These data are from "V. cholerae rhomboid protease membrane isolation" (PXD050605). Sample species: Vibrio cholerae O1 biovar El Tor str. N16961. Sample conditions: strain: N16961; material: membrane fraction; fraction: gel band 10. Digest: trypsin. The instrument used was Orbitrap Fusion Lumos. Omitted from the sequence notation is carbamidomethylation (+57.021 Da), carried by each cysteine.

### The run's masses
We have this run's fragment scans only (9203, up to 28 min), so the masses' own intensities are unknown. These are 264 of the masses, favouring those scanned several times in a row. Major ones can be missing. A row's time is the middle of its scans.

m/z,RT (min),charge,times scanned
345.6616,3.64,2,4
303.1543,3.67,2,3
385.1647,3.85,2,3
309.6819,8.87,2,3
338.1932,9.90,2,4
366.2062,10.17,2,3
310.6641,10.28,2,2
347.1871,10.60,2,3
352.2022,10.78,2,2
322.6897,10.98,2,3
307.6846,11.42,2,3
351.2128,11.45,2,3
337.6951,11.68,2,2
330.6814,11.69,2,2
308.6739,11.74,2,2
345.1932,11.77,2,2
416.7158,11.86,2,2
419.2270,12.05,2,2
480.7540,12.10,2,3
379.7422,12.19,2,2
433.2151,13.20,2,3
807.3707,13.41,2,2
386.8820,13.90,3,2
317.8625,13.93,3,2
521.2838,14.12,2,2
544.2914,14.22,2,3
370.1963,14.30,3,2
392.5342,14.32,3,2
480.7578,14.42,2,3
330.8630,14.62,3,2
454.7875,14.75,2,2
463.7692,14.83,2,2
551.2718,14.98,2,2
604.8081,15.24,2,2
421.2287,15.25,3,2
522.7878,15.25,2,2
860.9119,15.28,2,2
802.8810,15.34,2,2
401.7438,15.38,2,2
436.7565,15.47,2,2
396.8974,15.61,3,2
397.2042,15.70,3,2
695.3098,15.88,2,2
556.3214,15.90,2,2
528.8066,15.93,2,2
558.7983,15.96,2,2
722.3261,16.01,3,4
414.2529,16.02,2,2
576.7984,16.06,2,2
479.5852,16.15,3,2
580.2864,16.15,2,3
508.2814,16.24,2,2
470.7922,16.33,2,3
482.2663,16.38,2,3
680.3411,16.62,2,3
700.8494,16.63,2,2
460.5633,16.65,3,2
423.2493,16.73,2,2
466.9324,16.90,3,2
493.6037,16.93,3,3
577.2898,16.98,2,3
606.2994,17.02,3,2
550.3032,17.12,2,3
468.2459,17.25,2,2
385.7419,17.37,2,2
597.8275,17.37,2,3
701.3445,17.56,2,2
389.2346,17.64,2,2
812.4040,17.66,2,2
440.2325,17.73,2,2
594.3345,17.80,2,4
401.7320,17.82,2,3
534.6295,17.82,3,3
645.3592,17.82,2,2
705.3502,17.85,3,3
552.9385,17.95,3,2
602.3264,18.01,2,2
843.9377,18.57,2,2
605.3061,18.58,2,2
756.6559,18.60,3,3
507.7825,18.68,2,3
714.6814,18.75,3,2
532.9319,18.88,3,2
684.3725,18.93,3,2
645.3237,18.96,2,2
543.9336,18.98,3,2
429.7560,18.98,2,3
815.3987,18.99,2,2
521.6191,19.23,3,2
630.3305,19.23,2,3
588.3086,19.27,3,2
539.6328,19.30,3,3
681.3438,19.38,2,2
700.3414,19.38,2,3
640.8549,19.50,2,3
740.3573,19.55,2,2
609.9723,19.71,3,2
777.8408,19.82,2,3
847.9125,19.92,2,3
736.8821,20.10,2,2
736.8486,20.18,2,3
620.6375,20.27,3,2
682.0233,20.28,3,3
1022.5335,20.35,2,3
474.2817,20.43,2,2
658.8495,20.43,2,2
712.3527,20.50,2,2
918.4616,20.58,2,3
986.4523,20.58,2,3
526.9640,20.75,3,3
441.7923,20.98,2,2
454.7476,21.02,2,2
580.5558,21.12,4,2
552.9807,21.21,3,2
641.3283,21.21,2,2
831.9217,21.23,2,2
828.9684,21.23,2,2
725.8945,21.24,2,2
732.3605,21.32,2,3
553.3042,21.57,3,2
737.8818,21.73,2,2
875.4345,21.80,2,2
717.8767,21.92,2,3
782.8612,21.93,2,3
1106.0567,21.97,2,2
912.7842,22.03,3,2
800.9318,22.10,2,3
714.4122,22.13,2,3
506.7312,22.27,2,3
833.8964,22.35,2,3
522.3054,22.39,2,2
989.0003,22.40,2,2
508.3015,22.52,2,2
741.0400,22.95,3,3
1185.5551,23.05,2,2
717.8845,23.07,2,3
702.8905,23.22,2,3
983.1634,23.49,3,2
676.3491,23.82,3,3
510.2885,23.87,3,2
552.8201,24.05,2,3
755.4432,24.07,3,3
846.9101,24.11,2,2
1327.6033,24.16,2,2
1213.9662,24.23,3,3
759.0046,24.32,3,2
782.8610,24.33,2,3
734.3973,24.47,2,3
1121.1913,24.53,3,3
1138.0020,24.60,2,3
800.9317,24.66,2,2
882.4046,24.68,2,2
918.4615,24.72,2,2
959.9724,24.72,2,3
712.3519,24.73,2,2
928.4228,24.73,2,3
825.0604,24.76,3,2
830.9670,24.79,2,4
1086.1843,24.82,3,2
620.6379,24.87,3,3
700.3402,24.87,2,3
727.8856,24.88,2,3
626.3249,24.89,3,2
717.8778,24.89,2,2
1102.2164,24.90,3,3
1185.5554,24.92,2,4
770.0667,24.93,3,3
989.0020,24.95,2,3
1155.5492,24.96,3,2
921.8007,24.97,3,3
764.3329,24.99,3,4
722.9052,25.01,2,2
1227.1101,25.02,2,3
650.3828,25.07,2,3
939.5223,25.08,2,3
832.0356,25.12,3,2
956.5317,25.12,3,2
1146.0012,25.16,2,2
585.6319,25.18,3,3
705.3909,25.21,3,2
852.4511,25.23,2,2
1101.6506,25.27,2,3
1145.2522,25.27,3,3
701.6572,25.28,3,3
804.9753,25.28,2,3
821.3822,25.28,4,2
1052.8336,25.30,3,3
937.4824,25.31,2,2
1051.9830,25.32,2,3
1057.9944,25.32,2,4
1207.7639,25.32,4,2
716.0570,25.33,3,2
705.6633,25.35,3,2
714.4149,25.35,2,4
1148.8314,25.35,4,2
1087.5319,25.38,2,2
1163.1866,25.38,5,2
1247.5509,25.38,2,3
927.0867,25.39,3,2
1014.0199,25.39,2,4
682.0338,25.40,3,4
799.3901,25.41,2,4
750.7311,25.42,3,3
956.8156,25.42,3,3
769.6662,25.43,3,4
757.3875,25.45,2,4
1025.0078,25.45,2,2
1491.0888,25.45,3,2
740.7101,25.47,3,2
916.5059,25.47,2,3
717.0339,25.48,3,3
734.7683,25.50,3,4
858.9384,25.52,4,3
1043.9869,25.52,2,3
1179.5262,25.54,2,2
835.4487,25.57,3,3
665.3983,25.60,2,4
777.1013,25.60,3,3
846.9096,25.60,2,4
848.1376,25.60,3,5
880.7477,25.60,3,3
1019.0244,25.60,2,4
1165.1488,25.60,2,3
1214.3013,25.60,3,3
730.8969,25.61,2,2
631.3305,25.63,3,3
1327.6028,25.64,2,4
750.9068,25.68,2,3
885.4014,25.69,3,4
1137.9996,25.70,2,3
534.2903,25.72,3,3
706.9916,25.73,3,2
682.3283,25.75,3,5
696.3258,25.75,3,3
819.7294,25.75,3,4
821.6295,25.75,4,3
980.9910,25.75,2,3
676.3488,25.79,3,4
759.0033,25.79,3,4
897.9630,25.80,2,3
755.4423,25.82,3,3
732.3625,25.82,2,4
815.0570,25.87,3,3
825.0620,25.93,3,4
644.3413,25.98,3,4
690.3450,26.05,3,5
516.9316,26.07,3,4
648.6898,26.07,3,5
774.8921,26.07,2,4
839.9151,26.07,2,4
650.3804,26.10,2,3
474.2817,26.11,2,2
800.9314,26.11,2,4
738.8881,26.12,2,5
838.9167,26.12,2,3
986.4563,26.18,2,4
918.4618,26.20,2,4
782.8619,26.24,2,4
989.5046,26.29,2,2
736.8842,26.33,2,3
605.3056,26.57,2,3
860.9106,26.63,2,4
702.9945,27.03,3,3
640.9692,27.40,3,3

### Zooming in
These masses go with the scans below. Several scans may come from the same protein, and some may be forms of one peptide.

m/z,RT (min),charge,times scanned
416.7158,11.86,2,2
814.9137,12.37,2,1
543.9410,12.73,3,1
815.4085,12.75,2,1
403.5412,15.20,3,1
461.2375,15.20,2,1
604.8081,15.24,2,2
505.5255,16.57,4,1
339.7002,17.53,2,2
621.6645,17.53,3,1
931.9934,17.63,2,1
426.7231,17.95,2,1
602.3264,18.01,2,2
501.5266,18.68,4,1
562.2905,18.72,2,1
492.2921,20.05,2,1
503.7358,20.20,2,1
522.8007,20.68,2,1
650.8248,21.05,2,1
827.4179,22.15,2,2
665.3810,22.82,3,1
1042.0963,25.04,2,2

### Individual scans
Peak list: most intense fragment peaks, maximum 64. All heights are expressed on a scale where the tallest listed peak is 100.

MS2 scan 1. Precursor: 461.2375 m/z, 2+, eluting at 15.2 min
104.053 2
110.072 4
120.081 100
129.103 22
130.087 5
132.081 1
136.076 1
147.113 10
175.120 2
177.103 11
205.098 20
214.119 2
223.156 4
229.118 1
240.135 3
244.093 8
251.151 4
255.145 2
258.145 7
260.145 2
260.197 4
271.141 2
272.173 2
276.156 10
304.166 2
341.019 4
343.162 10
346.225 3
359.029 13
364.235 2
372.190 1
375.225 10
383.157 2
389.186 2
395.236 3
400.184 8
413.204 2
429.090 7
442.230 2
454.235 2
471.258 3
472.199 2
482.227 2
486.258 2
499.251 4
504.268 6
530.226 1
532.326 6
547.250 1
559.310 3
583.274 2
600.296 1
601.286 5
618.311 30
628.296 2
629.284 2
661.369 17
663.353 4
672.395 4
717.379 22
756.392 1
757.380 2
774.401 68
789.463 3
Assignments: 147.11 y(1) +K, 276.16 y(2) +E, 375.23 y(3) +V, 504.27 y(4) +E, 618.31 y(5) +N, 717.38 y(6) +V, 774.40 y(7) +G, 205.10 b(2) +FG, 304.17 b(3) +V, 547.25 b(5) +NE, 129.10 y(1)-H2O, 130.09 y(1)-NH3, 258.15 y(2)-H2O, 486.26 y(4)-H2O, 600.30 y(5)-H2O, 601.29 y(5)-NH3, 756.39 y(7)-H2O, 757.38 y(7)-NH3, 530.23 b(5)-NH3, 177.10 a(2), 214.12 internal-VN, 229.12 internal-EV, 244.09 internal-NE, 271.14 internal-GVN, 343.16 internal-VNE, 400.18 internal-GVNE, 442.23 internal-VNEV, 120.08 imm(F)
Putative peptide: FGVNEVEK
Assignment confidence: 99%
From: SpoVR family protein (VC_1874, Q9KQX3)
Likely interfering peptide: MKEFIPR, 2+, precursor 460.76. Ions: 175.12 y(1), 260.15 b(2), 272.17 y(2), 389.19 b(3), 532.33 y(4), 661.37 y(5), 789.46 y(6)

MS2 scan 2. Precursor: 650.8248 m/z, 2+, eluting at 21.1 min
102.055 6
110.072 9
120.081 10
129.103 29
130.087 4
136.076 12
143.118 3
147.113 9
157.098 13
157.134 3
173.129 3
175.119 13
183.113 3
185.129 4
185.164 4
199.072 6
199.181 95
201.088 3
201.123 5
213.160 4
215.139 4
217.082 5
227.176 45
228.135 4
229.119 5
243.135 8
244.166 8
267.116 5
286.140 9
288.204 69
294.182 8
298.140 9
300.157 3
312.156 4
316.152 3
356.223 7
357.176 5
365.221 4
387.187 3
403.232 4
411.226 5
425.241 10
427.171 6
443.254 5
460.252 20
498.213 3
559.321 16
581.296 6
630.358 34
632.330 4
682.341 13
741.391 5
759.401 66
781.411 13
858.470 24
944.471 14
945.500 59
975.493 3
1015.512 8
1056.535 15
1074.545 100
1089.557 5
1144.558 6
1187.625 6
Assignments: 147.11 y(1) +K, 294.18 y(2) +F, 365.22 y(3) +A, 581.30 y(5) +SE, 682.34 y(6) +T, 781.41 y(7) +V, 944.47 y(8) +Y, 1015.51 y(9) +A, 1144.56 y(10) +E, 157.10 b(2) +GV, 286.14 b(3) +E, 357.18 b(4) +A, 130.09 y(1)-NH3, 129.10 a(2), 102.06 imm(E), 120.08 imm(F), 136.08 imm(Y)
Putative peptide: GVEAYVTSEAFK
Assignment confidence: 99%
From: Phage shock protein C (VC_1676, Q9KRG6)
Likely interfering peptide: LIESVEAVGDLR, 2+, precursor 650.86. Ions: 175.12 y(1), 227.18 b(2), 288.20 y(2), 403.23 y(3), 443.25 b(4), 460.25 y(4), 559.32 y(5), 630.36 y(6), 759.40 y(7), 858.47 y(8), 945.50 y(9), 1074.55 y(10), 1187.63 y(11)

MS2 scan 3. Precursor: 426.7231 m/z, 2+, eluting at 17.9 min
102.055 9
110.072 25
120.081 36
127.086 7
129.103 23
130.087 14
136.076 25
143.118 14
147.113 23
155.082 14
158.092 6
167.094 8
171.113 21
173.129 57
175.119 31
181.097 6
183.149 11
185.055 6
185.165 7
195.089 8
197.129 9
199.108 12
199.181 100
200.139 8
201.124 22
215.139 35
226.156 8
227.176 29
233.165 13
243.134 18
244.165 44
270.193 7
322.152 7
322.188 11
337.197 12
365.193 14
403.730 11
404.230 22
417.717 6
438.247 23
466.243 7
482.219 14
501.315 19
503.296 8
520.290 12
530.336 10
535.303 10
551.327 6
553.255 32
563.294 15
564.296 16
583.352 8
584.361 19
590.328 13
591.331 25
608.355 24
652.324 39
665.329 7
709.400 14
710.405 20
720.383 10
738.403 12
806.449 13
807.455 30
Assignments: 175.12 y(1) +R, 482.22 y(3) +FC, 553.26 y(4) +A, 652.32 y(5) +V, 201.12 b(2) +SL, 158.09 y(1)-NH3, 173.13 a(2), 417.72 precursor-H2O++, 120.08 imm(F)
Putative peptide: SLVAFCR
Assignment confidence: 65%
Runners-up: other, probability 35%
From: Hemolysin secretion ATP-binding protein, putative (VC_0199, Q9KVE7), if the peptide is right
Likely interfering peptide: LIIEPTGLGHPK, 3+, precursor 425.59. Ions: 147.11 y(1), 227.18 b(2), 244.17 y(2), 438.25 y(4), 551.33 y(5), 608.36 y(6), 709.40 y(7), 806.45 y(8)

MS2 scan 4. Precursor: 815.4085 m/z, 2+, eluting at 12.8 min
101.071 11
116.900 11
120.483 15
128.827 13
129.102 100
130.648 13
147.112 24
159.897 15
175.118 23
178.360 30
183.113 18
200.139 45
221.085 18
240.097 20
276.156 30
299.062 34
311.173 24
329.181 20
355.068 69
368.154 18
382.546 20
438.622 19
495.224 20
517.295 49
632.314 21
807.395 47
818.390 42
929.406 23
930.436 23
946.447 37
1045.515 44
Assignments: 147.11 y(1) +K, 276.16 y(2) +E, 517.30 y(4) +LQ, 818.39 y(7) +AN(+0.98)D, 946.45 y(8) +Q, 1045.52 y(9) +V, 200.14 b(2) +AK, 329.18 b(3) +E, 129.10 y(1)-H2O, 183.11 b(2)-NH3, 311.17 b(3)-H2O, 101.07 imm(Q)
Putative peptide: AKEQQVQAN(+0.98)DLQEK
Assignment confidence: 95%
From: Small ribosomal subunit protein uS5 (rpsE, Q9KP01)

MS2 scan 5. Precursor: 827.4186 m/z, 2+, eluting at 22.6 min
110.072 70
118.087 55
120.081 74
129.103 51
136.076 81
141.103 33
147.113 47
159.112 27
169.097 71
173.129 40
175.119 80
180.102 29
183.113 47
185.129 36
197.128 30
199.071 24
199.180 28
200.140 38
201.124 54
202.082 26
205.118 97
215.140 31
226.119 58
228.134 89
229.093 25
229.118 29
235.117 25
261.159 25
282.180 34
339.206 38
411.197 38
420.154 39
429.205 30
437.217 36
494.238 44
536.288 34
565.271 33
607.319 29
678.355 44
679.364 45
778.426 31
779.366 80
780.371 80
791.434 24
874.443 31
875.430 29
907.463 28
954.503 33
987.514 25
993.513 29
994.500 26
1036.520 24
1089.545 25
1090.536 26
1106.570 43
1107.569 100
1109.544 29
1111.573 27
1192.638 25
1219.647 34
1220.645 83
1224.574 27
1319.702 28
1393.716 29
Assignments: 175.12 y(1) +R, 874.44 y(9), 987.51 y(10) +L, 1393.72 y(14), 429.21 y(9)-NH3++, 197.13 b(2)-CH4SO, 120.08 imm(F)
Putative peptide: IM(+15.99)SFTALTVVGDGNGR
Assignment confidence: 65%
Runners-up: other, probability 35%
From: Small ribosomal subunit protein uS5 (rpsE, Q9KP01), if the peptide is right

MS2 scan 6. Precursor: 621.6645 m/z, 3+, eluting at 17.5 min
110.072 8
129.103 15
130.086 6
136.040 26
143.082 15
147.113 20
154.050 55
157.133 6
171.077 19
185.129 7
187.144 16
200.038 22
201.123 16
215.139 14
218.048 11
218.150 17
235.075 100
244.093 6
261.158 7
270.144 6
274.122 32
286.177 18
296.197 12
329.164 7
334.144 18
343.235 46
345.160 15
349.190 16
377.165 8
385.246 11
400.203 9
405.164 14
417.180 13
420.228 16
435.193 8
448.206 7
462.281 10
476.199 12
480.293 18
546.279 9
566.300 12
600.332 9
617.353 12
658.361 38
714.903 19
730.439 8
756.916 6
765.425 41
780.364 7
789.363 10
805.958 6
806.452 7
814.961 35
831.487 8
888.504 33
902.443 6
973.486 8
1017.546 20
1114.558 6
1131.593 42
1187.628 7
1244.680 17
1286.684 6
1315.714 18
Assignments: 147.11 y(1) +K, 343.24 y(3) +PV, 480.29 y(4) +H, 617.35 y(5) +H, 730.44 y(6) +L, 831.49 y(7) +T, 888.50 y(8) +G, 1017.55 y(9) +E, 1131.59 y(10) +N, 566.30 y(10)++, 1244.68 y(11) +L, 1315.71 y(12) +A, 658.36 y(12)++, 714.90 y(13)++ +I, 765.43 y(14)++ +T, 814.96 y(15)++ +V, 235.08 b(2) +SM(+15.99), 334.14 b(3) +V, 435.19 b(4) +T, 129.10 y(1)-H2O, 130.09 y(1)-NH3, 462.28 y(4)-H2O, 600.33 y(5)-NH3, 1114.56 y(10)-NH3, 756.92 y(14)-NH3++, 805.96 y(15)-H2O++, 806.45 y(15)-NH3++, 171.08 b(2)-CH4SO, 270.14 b(3)-CH4SO, 417.18 b(4)-H2O, 157.13 internal-IA-CO, 185.13 internal-IA, 187.14 internal-TI-CO, 201.12 internal-VT, 215.14 internal-TI, 244.09 internal-NE, 286.18 internal-TIA, 385.25 internal-VTIA, 110.07 imm(H)
Putative peptide: SM(+15.99)VTIALNEGTLHHPVK
Assignment confidence: 99%
From: Small ribosomal subunit protein uS5 (rpsE, Q9KP01)

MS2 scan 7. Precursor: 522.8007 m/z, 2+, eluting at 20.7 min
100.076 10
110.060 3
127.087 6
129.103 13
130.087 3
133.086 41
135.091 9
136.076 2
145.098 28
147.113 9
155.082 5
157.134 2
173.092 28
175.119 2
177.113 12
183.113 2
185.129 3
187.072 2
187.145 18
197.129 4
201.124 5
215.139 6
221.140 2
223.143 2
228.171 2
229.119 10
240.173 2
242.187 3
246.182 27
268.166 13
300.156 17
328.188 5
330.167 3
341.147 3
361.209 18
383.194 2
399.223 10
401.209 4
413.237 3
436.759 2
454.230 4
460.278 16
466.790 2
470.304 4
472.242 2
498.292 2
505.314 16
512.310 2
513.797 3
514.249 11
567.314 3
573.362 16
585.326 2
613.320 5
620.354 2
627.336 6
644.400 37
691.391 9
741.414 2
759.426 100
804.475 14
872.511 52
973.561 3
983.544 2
Assignments: 147.11 y(1) +K, 246.18 y(2) +V, 361.21 y(3) +D, 460.28 y(4) +V, 573.36 y(5) +L, 644.40 y(6) +A, 759.43 y(7) +D, 872.51 y(8) +I, 436.76 y(8)++, 973.56 y(9) +T, 173.09 b(2) +AT, 472.24 b(5) +IDA, 585.33 b(6) +L, 129.10 y(1)-H2O, 130.09 y(1)-NH3, 228.17 y(2)-H2O, 741.41 y(7)-H2O, 155.08 b(2)-H2O, 268.17 b(3)-H2O, 383.19 b(4)-H2O, 454.23 b(5)-H2O, 567.31 b(6)-H2O, 145.10 a(2), 513.80 precursor-H2O++, 157.13 internal-AL-CO, 185.13 internal-AL, 187.07 internal-DA, 187.15 internal-TI-CO, 197.13 internal-TI-H2O, 201.12 internal-ID-CO, 215.14 internal-TI, 229.12 internal-ID, 300.16 internal-IDA, 328.19 internal-LVD, 330.17 internal-TID, 399.22 internal-DALV
Putative peptide: ATIDALVDVK
Assignment confidence: 99%
From: Small ribosomal subunit protein uS5 (rpsE, Q9KP01)

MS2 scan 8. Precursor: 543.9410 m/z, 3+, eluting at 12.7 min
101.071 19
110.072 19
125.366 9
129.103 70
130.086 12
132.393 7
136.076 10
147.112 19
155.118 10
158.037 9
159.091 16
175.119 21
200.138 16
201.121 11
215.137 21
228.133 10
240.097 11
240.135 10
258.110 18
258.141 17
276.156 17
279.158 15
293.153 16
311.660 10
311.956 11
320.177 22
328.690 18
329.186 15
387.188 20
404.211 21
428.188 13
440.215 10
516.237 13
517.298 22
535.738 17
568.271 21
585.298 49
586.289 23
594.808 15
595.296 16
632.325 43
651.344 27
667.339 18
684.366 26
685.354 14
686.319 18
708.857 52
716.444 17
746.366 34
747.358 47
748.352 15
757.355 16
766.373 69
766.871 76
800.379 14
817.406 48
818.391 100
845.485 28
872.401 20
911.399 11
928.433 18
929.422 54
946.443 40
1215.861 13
The same neutral mass as scan 4, in a different charge state and at about the same time. The peaks in common include that scan's b(2), b(3), y(1), y(2), y(4), y(7) and y(8).
Assignments: 147.11 y(1) +K, 276.16 y(2) +E, 404.21 y(3) +Q, 517.30 y(4) +L, 632.33 y(5) +D, 747.36 y(6) +N(+0.98), 818.39 y(7) +A, 946.44 y(8) +Q, 200.14 b(2) +AK, 329.19 b(3) +E, 585.30 b(5) +QQ, 293.15 b(5)++, 684.37 b(6) +V, 129.10 y(1)-H2O, 130.09 y(1)-NH3, 258.14 y(2)-H2O, 387.19 y(3)-NH3, 800.38 y(7)-H2O, 928.43 y(8)-H2O, 929.42 y(8)-NH3, 440.22 b(4)-NH3, 568.27 b(5)-NH3, 667.34 b(6)-NH3, 228.13 internal-QV, 240.10 internal-EQ-H2O, 258.11 internal-EQ, 101.07 imm(Q)
Putative peptide: AKEQQVQAN(+0.98)DLQEK
Assignment confidence: 95%
From: Small ribosomal subunit protein uS5 (rpsE, Q9KP01)

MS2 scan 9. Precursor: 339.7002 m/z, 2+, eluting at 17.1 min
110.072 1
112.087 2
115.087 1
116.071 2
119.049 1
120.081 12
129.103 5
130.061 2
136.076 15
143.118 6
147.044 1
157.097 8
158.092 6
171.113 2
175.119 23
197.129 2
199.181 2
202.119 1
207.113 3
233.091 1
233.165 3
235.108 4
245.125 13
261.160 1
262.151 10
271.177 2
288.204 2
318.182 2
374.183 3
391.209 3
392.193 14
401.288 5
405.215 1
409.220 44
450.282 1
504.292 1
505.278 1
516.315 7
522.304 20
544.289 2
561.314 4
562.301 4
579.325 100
Assignments: no ion series assigned
Putative peptide: not identified

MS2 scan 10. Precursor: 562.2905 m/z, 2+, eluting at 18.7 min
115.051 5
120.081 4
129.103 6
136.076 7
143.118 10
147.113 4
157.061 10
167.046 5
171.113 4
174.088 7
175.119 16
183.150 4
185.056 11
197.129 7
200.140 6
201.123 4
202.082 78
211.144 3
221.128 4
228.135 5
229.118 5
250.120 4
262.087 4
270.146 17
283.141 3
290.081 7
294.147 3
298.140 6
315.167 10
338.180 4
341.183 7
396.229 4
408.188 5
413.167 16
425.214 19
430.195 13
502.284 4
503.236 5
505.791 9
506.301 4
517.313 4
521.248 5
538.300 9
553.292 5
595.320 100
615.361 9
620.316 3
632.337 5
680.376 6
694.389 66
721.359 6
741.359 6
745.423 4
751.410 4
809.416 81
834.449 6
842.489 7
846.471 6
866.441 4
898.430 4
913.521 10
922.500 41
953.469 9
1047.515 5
Assignments: 175.12 y(1) +R, 338.18 y(2) +Y, 425.21 y(3) +S, 538.30 y(4) +I, 595.32 y(5) +G, 694.39 y(6) +V, 809.42 y(7) +D, 922.50 y(8) +L, 202.08 b(2) +SN, 315.17 b(3) +L, 430.20 b(4) +D, 408.19 y(3)-NH3, 185.06 b(2)-NH3, 298.14 b(3)-NH3, 413.17 b(4)-NH3, 174.09 a(2), 553.29 precursor-H2O++, 143.12 internal-GI-CO, 171.11 internal-GI, 200.14 internal-NL-CO, 201.12 internal-IS, 228.14 internal-NL, 229.12 internal-LD, 136.08 imm(Y)
Putative peptide: SNLDVGISYR
Assignment confidence: 99%
From: Uncharacterized protein (VC_1703, Q9KRD9)

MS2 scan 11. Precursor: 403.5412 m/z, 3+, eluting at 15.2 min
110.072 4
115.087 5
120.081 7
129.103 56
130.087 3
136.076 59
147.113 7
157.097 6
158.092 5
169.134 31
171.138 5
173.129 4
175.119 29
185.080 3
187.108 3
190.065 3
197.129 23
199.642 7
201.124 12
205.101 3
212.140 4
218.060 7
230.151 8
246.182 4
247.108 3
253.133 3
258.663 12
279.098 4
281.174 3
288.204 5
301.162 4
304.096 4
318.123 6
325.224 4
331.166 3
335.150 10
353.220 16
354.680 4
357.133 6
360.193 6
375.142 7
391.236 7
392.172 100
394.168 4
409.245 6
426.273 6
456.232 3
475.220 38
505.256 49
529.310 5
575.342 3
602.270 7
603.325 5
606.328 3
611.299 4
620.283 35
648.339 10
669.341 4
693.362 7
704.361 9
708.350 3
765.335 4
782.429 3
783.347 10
Assignments: 175.12 y(1) +R, 335.15 y(2) +C, 392.17 y(3) +G, 505.26 y(4) +L, 253.13 y(4)++, 620.28 y(5) +D, 783.35 y(6) +Y, 230.15 b(2) +TK, 426.27 b(4) +PV, 704.36 b(6) +YD, 158.09 y(1)-NH3, 318.12 y(2)-NH3, 375.14 y(3)-NH3, 602.27 y(5)-H2O, 765.34 y(6)-H2O, 212.14 b(2)-H2O, 409.25 b(4)-NH3, 169.13 internal-PV-CO, 190.07 internal-GC-CO, 197.13 internal-PV, 218.06 internal-GC, 279.10 internal-YD, 325.22 internal-KPV, 360.19 internal-PVY, 475.22 internal-PVYD, 136.08 imm(Y)
Putative peptide: TKPVYDLGCR
Assignment confidence: 98%
From: PAS fold domain-containing protein (VC_A0190, Q9KMX6)

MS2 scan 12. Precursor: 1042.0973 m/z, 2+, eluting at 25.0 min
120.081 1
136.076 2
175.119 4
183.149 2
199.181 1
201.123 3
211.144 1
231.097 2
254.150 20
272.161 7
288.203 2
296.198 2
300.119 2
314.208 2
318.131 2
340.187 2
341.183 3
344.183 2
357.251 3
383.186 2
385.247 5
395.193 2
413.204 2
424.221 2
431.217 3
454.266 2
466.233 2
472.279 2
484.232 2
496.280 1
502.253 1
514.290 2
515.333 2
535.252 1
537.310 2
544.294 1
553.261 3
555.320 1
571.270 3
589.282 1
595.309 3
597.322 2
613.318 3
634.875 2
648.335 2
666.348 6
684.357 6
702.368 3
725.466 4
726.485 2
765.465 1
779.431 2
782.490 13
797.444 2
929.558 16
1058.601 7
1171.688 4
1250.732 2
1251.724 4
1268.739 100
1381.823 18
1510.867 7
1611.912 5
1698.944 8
Assignments: 175.12 y(1) +R, 288.20 y(2) +L, 515.33 y(4) +NI, 725.47 y(6) +PL, 782.49 y(7) +G, 929.56 y(8) +F, 1058.60 y(9) +E, 1171.69 y(10) +L, 1268.74 y(11) +P, 634.88 y(11)++, 1381.82 y(12) +L, 1510.87 y(13) +E, 1611.91 y(14) +T, 1698.94 y(15) +S, 272.16 b(3) +ASL, 385.25 b(4) +L, 472.28 b(5) +S, 702.37 b(7) +TE, 765.47 y(7)-NH3, 1250.73 y(11)-H2O, 254.15 b(3)-H2O, 454.27 b(5)-H2O, 555.32 b(6)-H2O, 684.36 b(7)-H2O, 797.44 b(8)-H2O, 357.25 a(4), 183.15 internal-LP-CO, 201.12 internal-SL, 211.14 internal-LP, 231.10 internal-TE, 296.20 internal-SLL-H2O, 300.12 internal-STE-H2O, 314.21 internal-SLL, 318.13 internal-STE, 340.19 internal-ELP, 344.18 internal-TEL, 431.22 internal-LSTE, 120.08 imm(F)
Putative peptide: ASLLSTELPLEFGPLNILR
Assignment confidence: 99%
From: Uncharacterized protein (VC_1703, Q9KRD9)

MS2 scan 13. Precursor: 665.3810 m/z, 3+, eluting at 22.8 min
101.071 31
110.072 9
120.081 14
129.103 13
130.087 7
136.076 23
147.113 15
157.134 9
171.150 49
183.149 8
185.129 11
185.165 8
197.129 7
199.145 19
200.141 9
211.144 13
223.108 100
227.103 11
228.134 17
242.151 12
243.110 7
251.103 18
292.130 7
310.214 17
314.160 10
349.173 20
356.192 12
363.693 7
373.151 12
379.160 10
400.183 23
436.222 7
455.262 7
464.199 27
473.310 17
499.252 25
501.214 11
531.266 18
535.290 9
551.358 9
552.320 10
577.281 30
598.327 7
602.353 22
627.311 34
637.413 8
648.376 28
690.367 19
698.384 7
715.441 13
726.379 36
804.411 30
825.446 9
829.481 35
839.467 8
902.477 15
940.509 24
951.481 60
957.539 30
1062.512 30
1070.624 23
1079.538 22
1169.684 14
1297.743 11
Assignments: 147.11 y(1) +K, 473.31 y(5), 602.35 y(6) +E, 715.44 y(7) +L, 829.48 y(8) +N, 957.54 y(9) +Q, 1070.62 y(10) +I, 1169.68 y(11) +V, 1297.74 y(12) +Q, 199.15 b(2) +VV, 598.33 b(6), 825.45 b(8) +VQ, 129.10 y(1)-H2O, 130.09 y(1)-NH3, 940.51 y(9)-NH3, 171.15 a(2), 228.13 internal-GGL, 356.19 internal-QVQ, 400.18 internal-PSSQ, 455.26 internal-QVQV, 499.25 internal-PSSQV, 627.31 internal-PSSQVQ, 101.07 imm(Q)
Putative peptide: VVPSSQVQVIQNLEGGLVK
Assignment confidence: 99%
From: Membrane fusion protein (MFP) family protein (VC_A1080, Q9KKM3)

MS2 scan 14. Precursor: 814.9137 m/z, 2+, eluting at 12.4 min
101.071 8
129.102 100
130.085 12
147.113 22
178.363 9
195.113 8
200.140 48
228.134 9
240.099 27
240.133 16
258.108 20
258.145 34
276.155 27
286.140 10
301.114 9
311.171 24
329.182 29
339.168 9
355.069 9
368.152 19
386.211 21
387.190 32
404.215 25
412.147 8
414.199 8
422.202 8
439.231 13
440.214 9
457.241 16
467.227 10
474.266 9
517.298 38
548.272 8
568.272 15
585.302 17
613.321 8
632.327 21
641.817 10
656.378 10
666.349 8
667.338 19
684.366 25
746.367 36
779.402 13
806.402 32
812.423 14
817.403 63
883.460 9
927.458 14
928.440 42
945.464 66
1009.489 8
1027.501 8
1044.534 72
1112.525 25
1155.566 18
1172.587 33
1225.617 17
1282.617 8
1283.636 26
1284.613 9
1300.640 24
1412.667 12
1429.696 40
Compared with scan 8, this peptide measures about 0.99 Da lighter. Shared peaks include that scan's b(3), b(5), b(6), y(1), y(2), y(3), y(4) and y(5). Moved by the same mass: that scan's y(6) to 746.37, y(7) to 817.40, y(8) to 945.46.
Assignments: 147.11 y(1) +K, 276.16 y(2) +E, 404.22 y(3) +Q, 517.30 y(4) +L, 632.33 y(5) +D, 746.37 y(6) +N, 817.40 y(7) +A, 945.46 y(8) +Q, 1044.53 y(9) +V, 1172.59 y(10) +Q, 1300.64 y(11) +Q, 1429.70 y(12) +E, 779.40 y(13)++ +K, 200.14 b(2) +AK, 329.18 b(3) +E, 457.24 b(4) +Q, 585.30 b(5) +Q, 684.37 b(6) +V, 812.42 b(7) +Q, 883.46 b(8) +A, 1112.53 b(10) +ND, 1225.62 b(11) +L, 613.32 b(11)++, 129.10 y(1)-H2O, 130.09 y(1)-NH3, 258.15 y(2)-H2O, 387.19 y(3)-NH3, 927.46 y(8)-H2O, 928.44 y(8)-NH3, 1027.50 y(9)-NH3, 1155.57 y(10)-NH3, 1283.64 y(11)-NH3, 641.82 y(11)-H2O++, 1412.67 y(12)-NH3, 311.17 b(3)-H2O, 439.23 b(4)-H2O, 440.21 b(4)-NH3, 568.27 b(5)-NH3, 666.35 b(6)-H2O, 667.34 b(6)-NH3, 806.40 precursor-NH3++, 228.13 internal-QV, 240.10 internal-EQ-H2O, 258.11 internal-EQ, 301.11 internal-AND, 414.20 internal-ANDL, 101.07 imm(Q)
Putative peptide: AKEQQVQANDLQEK
Assignment confidence: 99%
From: Small ribosomal subunit protein uS5 (rpsE, Q9KP01)

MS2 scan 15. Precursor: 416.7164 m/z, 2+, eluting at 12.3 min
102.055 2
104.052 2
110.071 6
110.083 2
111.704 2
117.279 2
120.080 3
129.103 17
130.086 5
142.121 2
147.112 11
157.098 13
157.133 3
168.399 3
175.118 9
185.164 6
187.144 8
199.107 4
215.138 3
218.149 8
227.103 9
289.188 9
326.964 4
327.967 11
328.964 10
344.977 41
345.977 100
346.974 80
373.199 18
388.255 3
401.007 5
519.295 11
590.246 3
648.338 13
Assignments: 147.11 y(1) +K, 218.15 y(2) +A, 289.19 y(3) +A, 388.26 y(4) +V, 519.30 y(5) +M, 648.34 y(6) +E, 373.20 y(7)++ +P, 129.10 y(1)-H2O, 130.09 y(1)-NH3, 157.10 a(2), 102.06 imm(E), 104.05 imm(M)
Putative peptide: SPEMVAAK
Assignment confidence: 99%
From: Small ribosomal subunit protein uS5 (rpsE, Q9KP01)

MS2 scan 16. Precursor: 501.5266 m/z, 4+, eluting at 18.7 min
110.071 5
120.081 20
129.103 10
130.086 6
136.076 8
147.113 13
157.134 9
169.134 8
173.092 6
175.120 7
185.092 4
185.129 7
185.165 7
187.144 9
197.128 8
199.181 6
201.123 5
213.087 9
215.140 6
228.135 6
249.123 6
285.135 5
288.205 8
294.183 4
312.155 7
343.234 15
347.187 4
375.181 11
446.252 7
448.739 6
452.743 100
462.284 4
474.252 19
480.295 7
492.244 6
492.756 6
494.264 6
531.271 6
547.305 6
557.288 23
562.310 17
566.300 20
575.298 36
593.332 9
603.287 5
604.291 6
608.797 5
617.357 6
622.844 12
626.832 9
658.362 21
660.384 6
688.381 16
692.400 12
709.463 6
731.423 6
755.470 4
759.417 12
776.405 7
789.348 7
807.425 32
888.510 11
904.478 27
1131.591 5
Against scan 6, the neutral mass is about 140.11 Da heavier. The peaks in common include that scan's y(1), y(3), y(4), y(5), y(8), y(10), y(10)++ and y(12)++. Moved by the same mass: scan 6's b(2) to 375.18 (b(3) here), b(3) to 474.25 (b(4) here), b(4) to 575.30 (b(5) here).
Assignments: 147.11 y(1) +K, 343.23 y(3) +PV, 480.30 y(4) +H, 617.36 y(5) +H, 888.51 y(8) +GTL, 1131.59 y(10) +NE, 566.30 y(10)++, 622.84 y(11)++ +L, 658.36 y(12)++ +A, 375.18 b(3) +RSM, 474.25 b(4) +V, 575.30 b(5) +T, 688.38 b(6) +I, 759.42 b(7) +A, 129.10 y(1)-H2O, 130.09 y(1)-NH3, 462.28 y(4)-H2O, 557.29 b(5)-H2O, 347.19 a(3), 446.25 a(4), 547.31 a(5), 660.38 a(6), 731.42 a(7), 110.07 imm(H)
Putative peptide: RSMVTIALNEGTLHHPVK
Assignment confidence: 99%
From: Small ribosomal subunit protein uS5 (rpsE, Q9KP01)

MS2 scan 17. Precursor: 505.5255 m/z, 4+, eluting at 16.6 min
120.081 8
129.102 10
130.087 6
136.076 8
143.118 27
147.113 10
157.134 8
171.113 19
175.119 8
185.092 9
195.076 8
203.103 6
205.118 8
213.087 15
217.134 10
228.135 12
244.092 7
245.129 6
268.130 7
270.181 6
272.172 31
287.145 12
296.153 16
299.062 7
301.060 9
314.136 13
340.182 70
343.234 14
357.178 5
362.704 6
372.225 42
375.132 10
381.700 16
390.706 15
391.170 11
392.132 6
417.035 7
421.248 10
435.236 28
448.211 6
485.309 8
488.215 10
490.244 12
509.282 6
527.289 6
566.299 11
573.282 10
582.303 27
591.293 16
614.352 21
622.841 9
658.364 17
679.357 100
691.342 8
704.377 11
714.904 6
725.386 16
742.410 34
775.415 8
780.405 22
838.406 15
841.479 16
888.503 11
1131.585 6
Against scan 16, the neutral mass is about 16.00 Da heavier. Shared peaks include scan 16's y(1), y(3), y(11)++ and y(12)++. Shifted by that mass: that scan's b(4) to 490.24, b(5) to 591.29, b(6) to 704.38, b(7) to 775.42.
Assignments: 147.11 y(1) +K, 343.23 y(3) +PV, 509.28 y(9)++, 622.84 y(11)++ +LN, 658.36 y(12)++ +A, 714.90 y(13)++ +I, 490.24 b(4), 591.29 b(5) +T, 296.15 b(5)++, 704.38 b(6) +I, 775.42 b(7) +A, 888.50 b(8) +L, 1131.59 b(10) +NE, 566.30 b(10)++, 129.10 y(1)-H2O, 130.09 y(1)-NH3, 573.28 b(5)-H2O, 287.15 b(5)-H2O++, 357.18 internal-LNE
Putative peptide: RSM(+15.99)VTIALNEGTLHHPVK
Assignment confidence: 99%
From: Small ribosomal subunit protein uS5 (rpsE, Q9KP01)
Likely interfering peptide: ETTPFYPR, 2+, precursor 505.75. Ions: 175.12 y(1), 272.17 y(2), 435.24 y(3), 582.30 y(4), 679.36 y(5), 780.41 y(6)

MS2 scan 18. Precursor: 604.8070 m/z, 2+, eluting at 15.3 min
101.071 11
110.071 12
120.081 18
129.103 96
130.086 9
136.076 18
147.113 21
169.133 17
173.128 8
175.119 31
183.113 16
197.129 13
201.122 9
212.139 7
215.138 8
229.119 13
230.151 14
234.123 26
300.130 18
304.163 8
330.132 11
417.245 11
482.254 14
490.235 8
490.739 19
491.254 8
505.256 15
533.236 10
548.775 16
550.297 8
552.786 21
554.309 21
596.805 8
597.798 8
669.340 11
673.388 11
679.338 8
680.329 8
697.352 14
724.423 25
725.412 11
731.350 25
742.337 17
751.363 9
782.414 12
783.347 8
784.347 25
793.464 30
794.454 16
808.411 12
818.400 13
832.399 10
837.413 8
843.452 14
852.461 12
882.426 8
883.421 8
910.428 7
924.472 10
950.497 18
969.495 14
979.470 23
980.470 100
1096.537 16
The same neutral mass as scan 11, at another charge and at about the same time. The peaks in common include scan 11's b(2), y(1), y(4) and y(6).
Assignments: 175.12 y(1) +R, 505.26 y(4) +LGC, 783.35 y(6) +YD, 979.47 y(8) +PV, 490.24 y(8)++, 230.15 b(2) +TK, 212.14 b(2)-H2O, 136.08 imm(Y)
Putative peptide: TKPVYDLGCR
Assignment confidence: 90%
From: PAS fold domain-containing protein (VC_A0190, Q9KMX6)

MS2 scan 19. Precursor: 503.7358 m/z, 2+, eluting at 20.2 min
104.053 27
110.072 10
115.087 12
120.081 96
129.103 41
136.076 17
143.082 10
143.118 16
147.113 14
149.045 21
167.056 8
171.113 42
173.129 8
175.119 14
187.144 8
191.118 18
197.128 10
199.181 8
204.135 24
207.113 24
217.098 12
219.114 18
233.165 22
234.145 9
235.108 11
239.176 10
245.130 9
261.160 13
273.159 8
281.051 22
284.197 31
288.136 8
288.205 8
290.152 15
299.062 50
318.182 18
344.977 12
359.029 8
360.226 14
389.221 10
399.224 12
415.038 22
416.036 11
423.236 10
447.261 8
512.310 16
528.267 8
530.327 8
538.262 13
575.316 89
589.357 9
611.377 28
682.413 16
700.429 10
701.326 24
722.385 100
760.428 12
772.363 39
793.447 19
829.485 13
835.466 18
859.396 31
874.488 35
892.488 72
Assignments: 175.12 y(1) +R, 423.24 y(3) +FT, 538.26 y(4) +D, 701.33 y(5) +Y, 772.36 y(6) +A, 859.40 y(7) +S, 235.11 b(2) +FS, 217.10 b(2)-H2O, 288.14 b(3)-H2O, 207.11 a(2), 120.08 imm(F), 136.08 imm(Y)
Putative peptide: FSAYDFTR
Assignment confidence: 99%
From: Membrane fusion protein (MFP) family protein (VC_A1080, Q9KKM3)

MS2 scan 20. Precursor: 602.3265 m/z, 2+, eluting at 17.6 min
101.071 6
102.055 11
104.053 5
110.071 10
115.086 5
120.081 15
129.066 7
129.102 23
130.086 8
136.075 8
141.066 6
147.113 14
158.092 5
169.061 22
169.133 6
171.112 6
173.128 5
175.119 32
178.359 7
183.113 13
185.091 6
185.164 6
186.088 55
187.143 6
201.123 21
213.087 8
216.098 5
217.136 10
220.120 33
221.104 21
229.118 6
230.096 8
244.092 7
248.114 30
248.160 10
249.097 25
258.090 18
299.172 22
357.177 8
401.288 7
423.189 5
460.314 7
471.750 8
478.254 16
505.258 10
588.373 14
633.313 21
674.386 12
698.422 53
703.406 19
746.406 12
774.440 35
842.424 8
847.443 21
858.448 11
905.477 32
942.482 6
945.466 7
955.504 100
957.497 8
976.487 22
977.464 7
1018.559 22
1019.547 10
Assignments: 147.11 y(1) +K, 248.16 y(2) +T, 460.31 y(4) +LV, 588.37 y(5) +Q, 703.41 y(6) +D, 774.44 y(7) +A, 905.48 y(8) +M, 1018.56 y(9) +L, 186.09 b(2) +GQ, 299.17 b(3) +L, 129.10 y(1)-H2O, 130.09 y(1)-NH3, 169.06 b(2)-NH3, 158.09 a(2), 357.18 internal-DQL, 101.07 imm(Q), 104.05 imm(M)
Putative peptide: GQLMADQLVTK
Assignment confidence: 99%
From: Uncharacterized protein (VC_1703, Q9KRD9)

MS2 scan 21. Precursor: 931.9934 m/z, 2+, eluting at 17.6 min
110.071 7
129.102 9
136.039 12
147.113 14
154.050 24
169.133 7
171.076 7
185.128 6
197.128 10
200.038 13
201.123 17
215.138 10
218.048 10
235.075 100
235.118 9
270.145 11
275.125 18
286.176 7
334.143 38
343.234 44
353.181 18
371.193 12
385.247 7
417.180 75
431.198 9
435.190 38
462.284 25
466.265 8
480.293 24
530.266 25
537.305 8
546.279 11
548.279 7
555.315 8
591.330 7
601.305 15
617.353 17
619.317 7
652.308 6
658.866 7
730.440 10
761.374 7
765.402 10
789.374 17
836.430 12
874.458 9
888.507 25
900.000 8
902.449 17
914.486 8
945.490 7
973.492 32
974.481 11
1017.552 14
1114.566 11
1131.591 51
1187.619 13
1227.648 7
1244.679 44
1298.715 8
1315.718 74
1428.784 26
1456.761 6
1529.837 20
The same neutral mass as scan 6, at another charge and at about the same time. Shared peaks include scan 6's y(4), y(5), y(6), y(8), y(9), y(10), y(11) and y(12).
Assignments: 147.11 y(1) +K, 343.23 y(3) +PV, 480.29 y(4) +H, 617.35 y(5) +H, 730.44 y(6) +L, 888.51 y(8) +GT, 1017.55 y(9) +E, 1131.59 y(10) +N, 1244.68 y(11) +L, 1315.72 y(12) +A, 1428.78 y(13) +I, 1529.84 y(14) +T, 235.08 b(2) +SM(+15.99), 334.14 b(3) +V, 435.19 b(4) +T, 548.28 b(5) +I, 619.32 b(6) +A, 129.10 y(1)-H2O, 462.28 y(4)-H2O, 1114.57 y(10)-NH3, 1227.65 y(11)-NH3, 171.08 b(2)-CH4SO, 270.15 b(3)-CH4SO, 371.19 b(4)-CH4SO, 417.18 b(4)-H2O, 530.27 b(5)-H2O, 555.32 b(6)-CH4SO, 601.31 b(6)-H2O, 1456.76 b(14)-CH4SO, 900.00 precursor-CH4SO++, 169.13 internal-PV-CO, 185.13 internal-IA, 197.13 internal-PV, 201.12 internal-VT, 215.14 internal-TI, 235.12 internal-HP, 275.13 internal-HH, 286.18 internal-TIA, 385.25 internal-VTIA, 110.07 imm(H)
Putative peptide: SM(+15.99)VTIALNEGTLHHPVK
Assignment confidence: 99%
From: Small ribosomal subunit protein uS5 (rpsE, Q9KP01)

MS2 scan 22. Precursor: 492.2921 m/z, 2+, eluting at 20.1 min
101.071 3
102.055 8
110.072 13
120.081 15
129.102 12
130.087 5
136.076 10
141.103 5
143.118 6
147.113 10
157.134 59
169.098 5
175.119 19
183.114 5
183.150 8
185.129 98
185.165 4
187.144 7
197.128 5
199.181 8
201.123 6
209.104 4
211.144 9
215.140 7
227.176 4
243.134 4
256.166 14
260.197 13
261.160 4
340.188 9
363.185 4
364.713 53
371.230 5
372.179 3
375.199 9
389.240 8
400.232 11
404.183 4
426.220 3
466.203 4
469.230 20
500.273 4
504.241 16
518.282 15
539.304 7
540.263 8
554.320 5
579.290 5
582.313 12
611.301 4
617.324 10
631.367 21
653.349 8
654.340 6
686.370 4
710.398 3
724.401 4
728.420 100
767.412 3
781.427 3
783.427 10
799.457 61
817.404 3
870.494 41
Assignments: 175.12 y(1) +R, 631.37 y(6), 728.42 y(7) +P, 364.71 y(7)++, 799.46 y(8) +A, 400.23 y(8)++, 185.13 b(2) +AI, 256.17 b(3) +A, 157.13 a(2), 141.10 internal-AP-CO, 169.10 internal-AP
Putative peptide: AIAPTAAGRR
Assignment confidence: 95%
From: ATP-dependent helicase HrpB (VC_0601, Q9KUC1)
Likely interfering peptide: ILTQAEAEIEAER, 3+, precursor 491.59. Ions: 227.18 b(2), 375.20 y(3), 504.24 y(4), 617.32 y(5), 817.40 y(7)

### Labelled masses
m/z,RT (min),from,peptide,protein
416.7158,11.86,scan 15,SPEMVAAK,rpsE
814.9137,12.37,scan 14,AKEQQVQANDLQEK,rpsE
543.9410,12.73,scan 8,AKEQQVQAN(+0.98)DLQEK,rpsE
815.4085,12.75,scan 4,AKEQQVQAN(+0.98)DLQEK,rpsE
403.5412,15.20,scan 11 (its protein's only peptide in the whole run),TKPVYDLGCR,PAS fold domain-containing protein (Q9KMX6) (rests on one peptide)
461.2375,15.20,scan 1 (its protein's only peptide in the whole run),FGVNEVEK,SpoVR family protein (Q9KQX3) (rests on one peptide)
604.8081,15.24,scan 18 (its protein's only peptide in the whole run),TKPVYDLGCR,PAS fold domain-containing protein (Q9KMX6) (rests on one peptide)
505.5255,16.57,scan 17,RSM(+15.99)VTIALNEGTLHHPVK,rpsE
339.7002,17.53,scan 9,not assigned,-
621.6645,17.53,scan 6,SM(+15.99)VTIALNEGTLHHPVK,rpsE
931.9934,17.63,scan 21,SM(+15.99)VTIALNEGTLHHPVK,rpsE
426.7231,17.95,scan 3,SLVAFCR (uncertain),"Hemolysin secretion ATP-binding protein, putative (Q9KVE7), if the peptide is right"
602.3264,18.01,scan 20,GQLMADQLVTK,Uncharacterized protein (Q9KRD9)
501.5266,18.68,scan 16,RSMVTIALNEGTLHHPVK,rpsE
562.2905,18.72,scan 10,SNLDVGISYR,Uncharacterized protein (Q9KRD9)
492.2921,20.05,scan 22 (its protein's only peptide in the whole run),AIAPTAAGRR,ATP-dependent helicase HrpB (Q9KUC1) (rests on one peptide)
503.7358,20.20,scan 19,FSAYDFTR,Membrane fusion protein (MFP) family protein (Q9KKM3)
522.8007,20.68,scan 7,ATIDALVDVK,rpsE
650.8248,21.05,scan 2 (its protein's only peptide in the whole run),GVEAYVTSEAFK,Phage shock protein C (Q9KRG6) (rests on one peptide)
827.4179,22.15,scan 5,IM(+15.99)SFTALTVVGDGNGR (uncertain),"rpsE, if the peptide is right"
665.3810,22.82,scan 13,VVPSSQVQVIQNLEGGLVK,Membrane fusion protein (MFP) family protein (Q9KKM3)
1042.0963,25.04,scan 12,ASLLSTELPLEFGPLNILR,Uncharacterized protein (Q9KRD9)

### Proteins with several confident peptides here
- Scans 4, 6, 7, 8, 14, 15, 16, 17 and 21: 5 peptides of Small ribosomal subunit protein uS5 (rpsE, Q9KP01). These scans cover residues 2-15, 70-87 and 140-157 of its 167 residues. Scan 5 may belong here too.
- Scans 10, 12 and 20: 3 peptides of Uncharacterized protein (VC_1703, Q9KRD9). These scans cover residues 69-87, 130-139 and 147-157 of its 163 residues.
- Scans 13 and 19: 2 peptides of Membrane fusion protein (MFP) family protein (VC_A1080, Q9KKM3). These scans cover residues 83-101 and 395-402 of its 481 residues.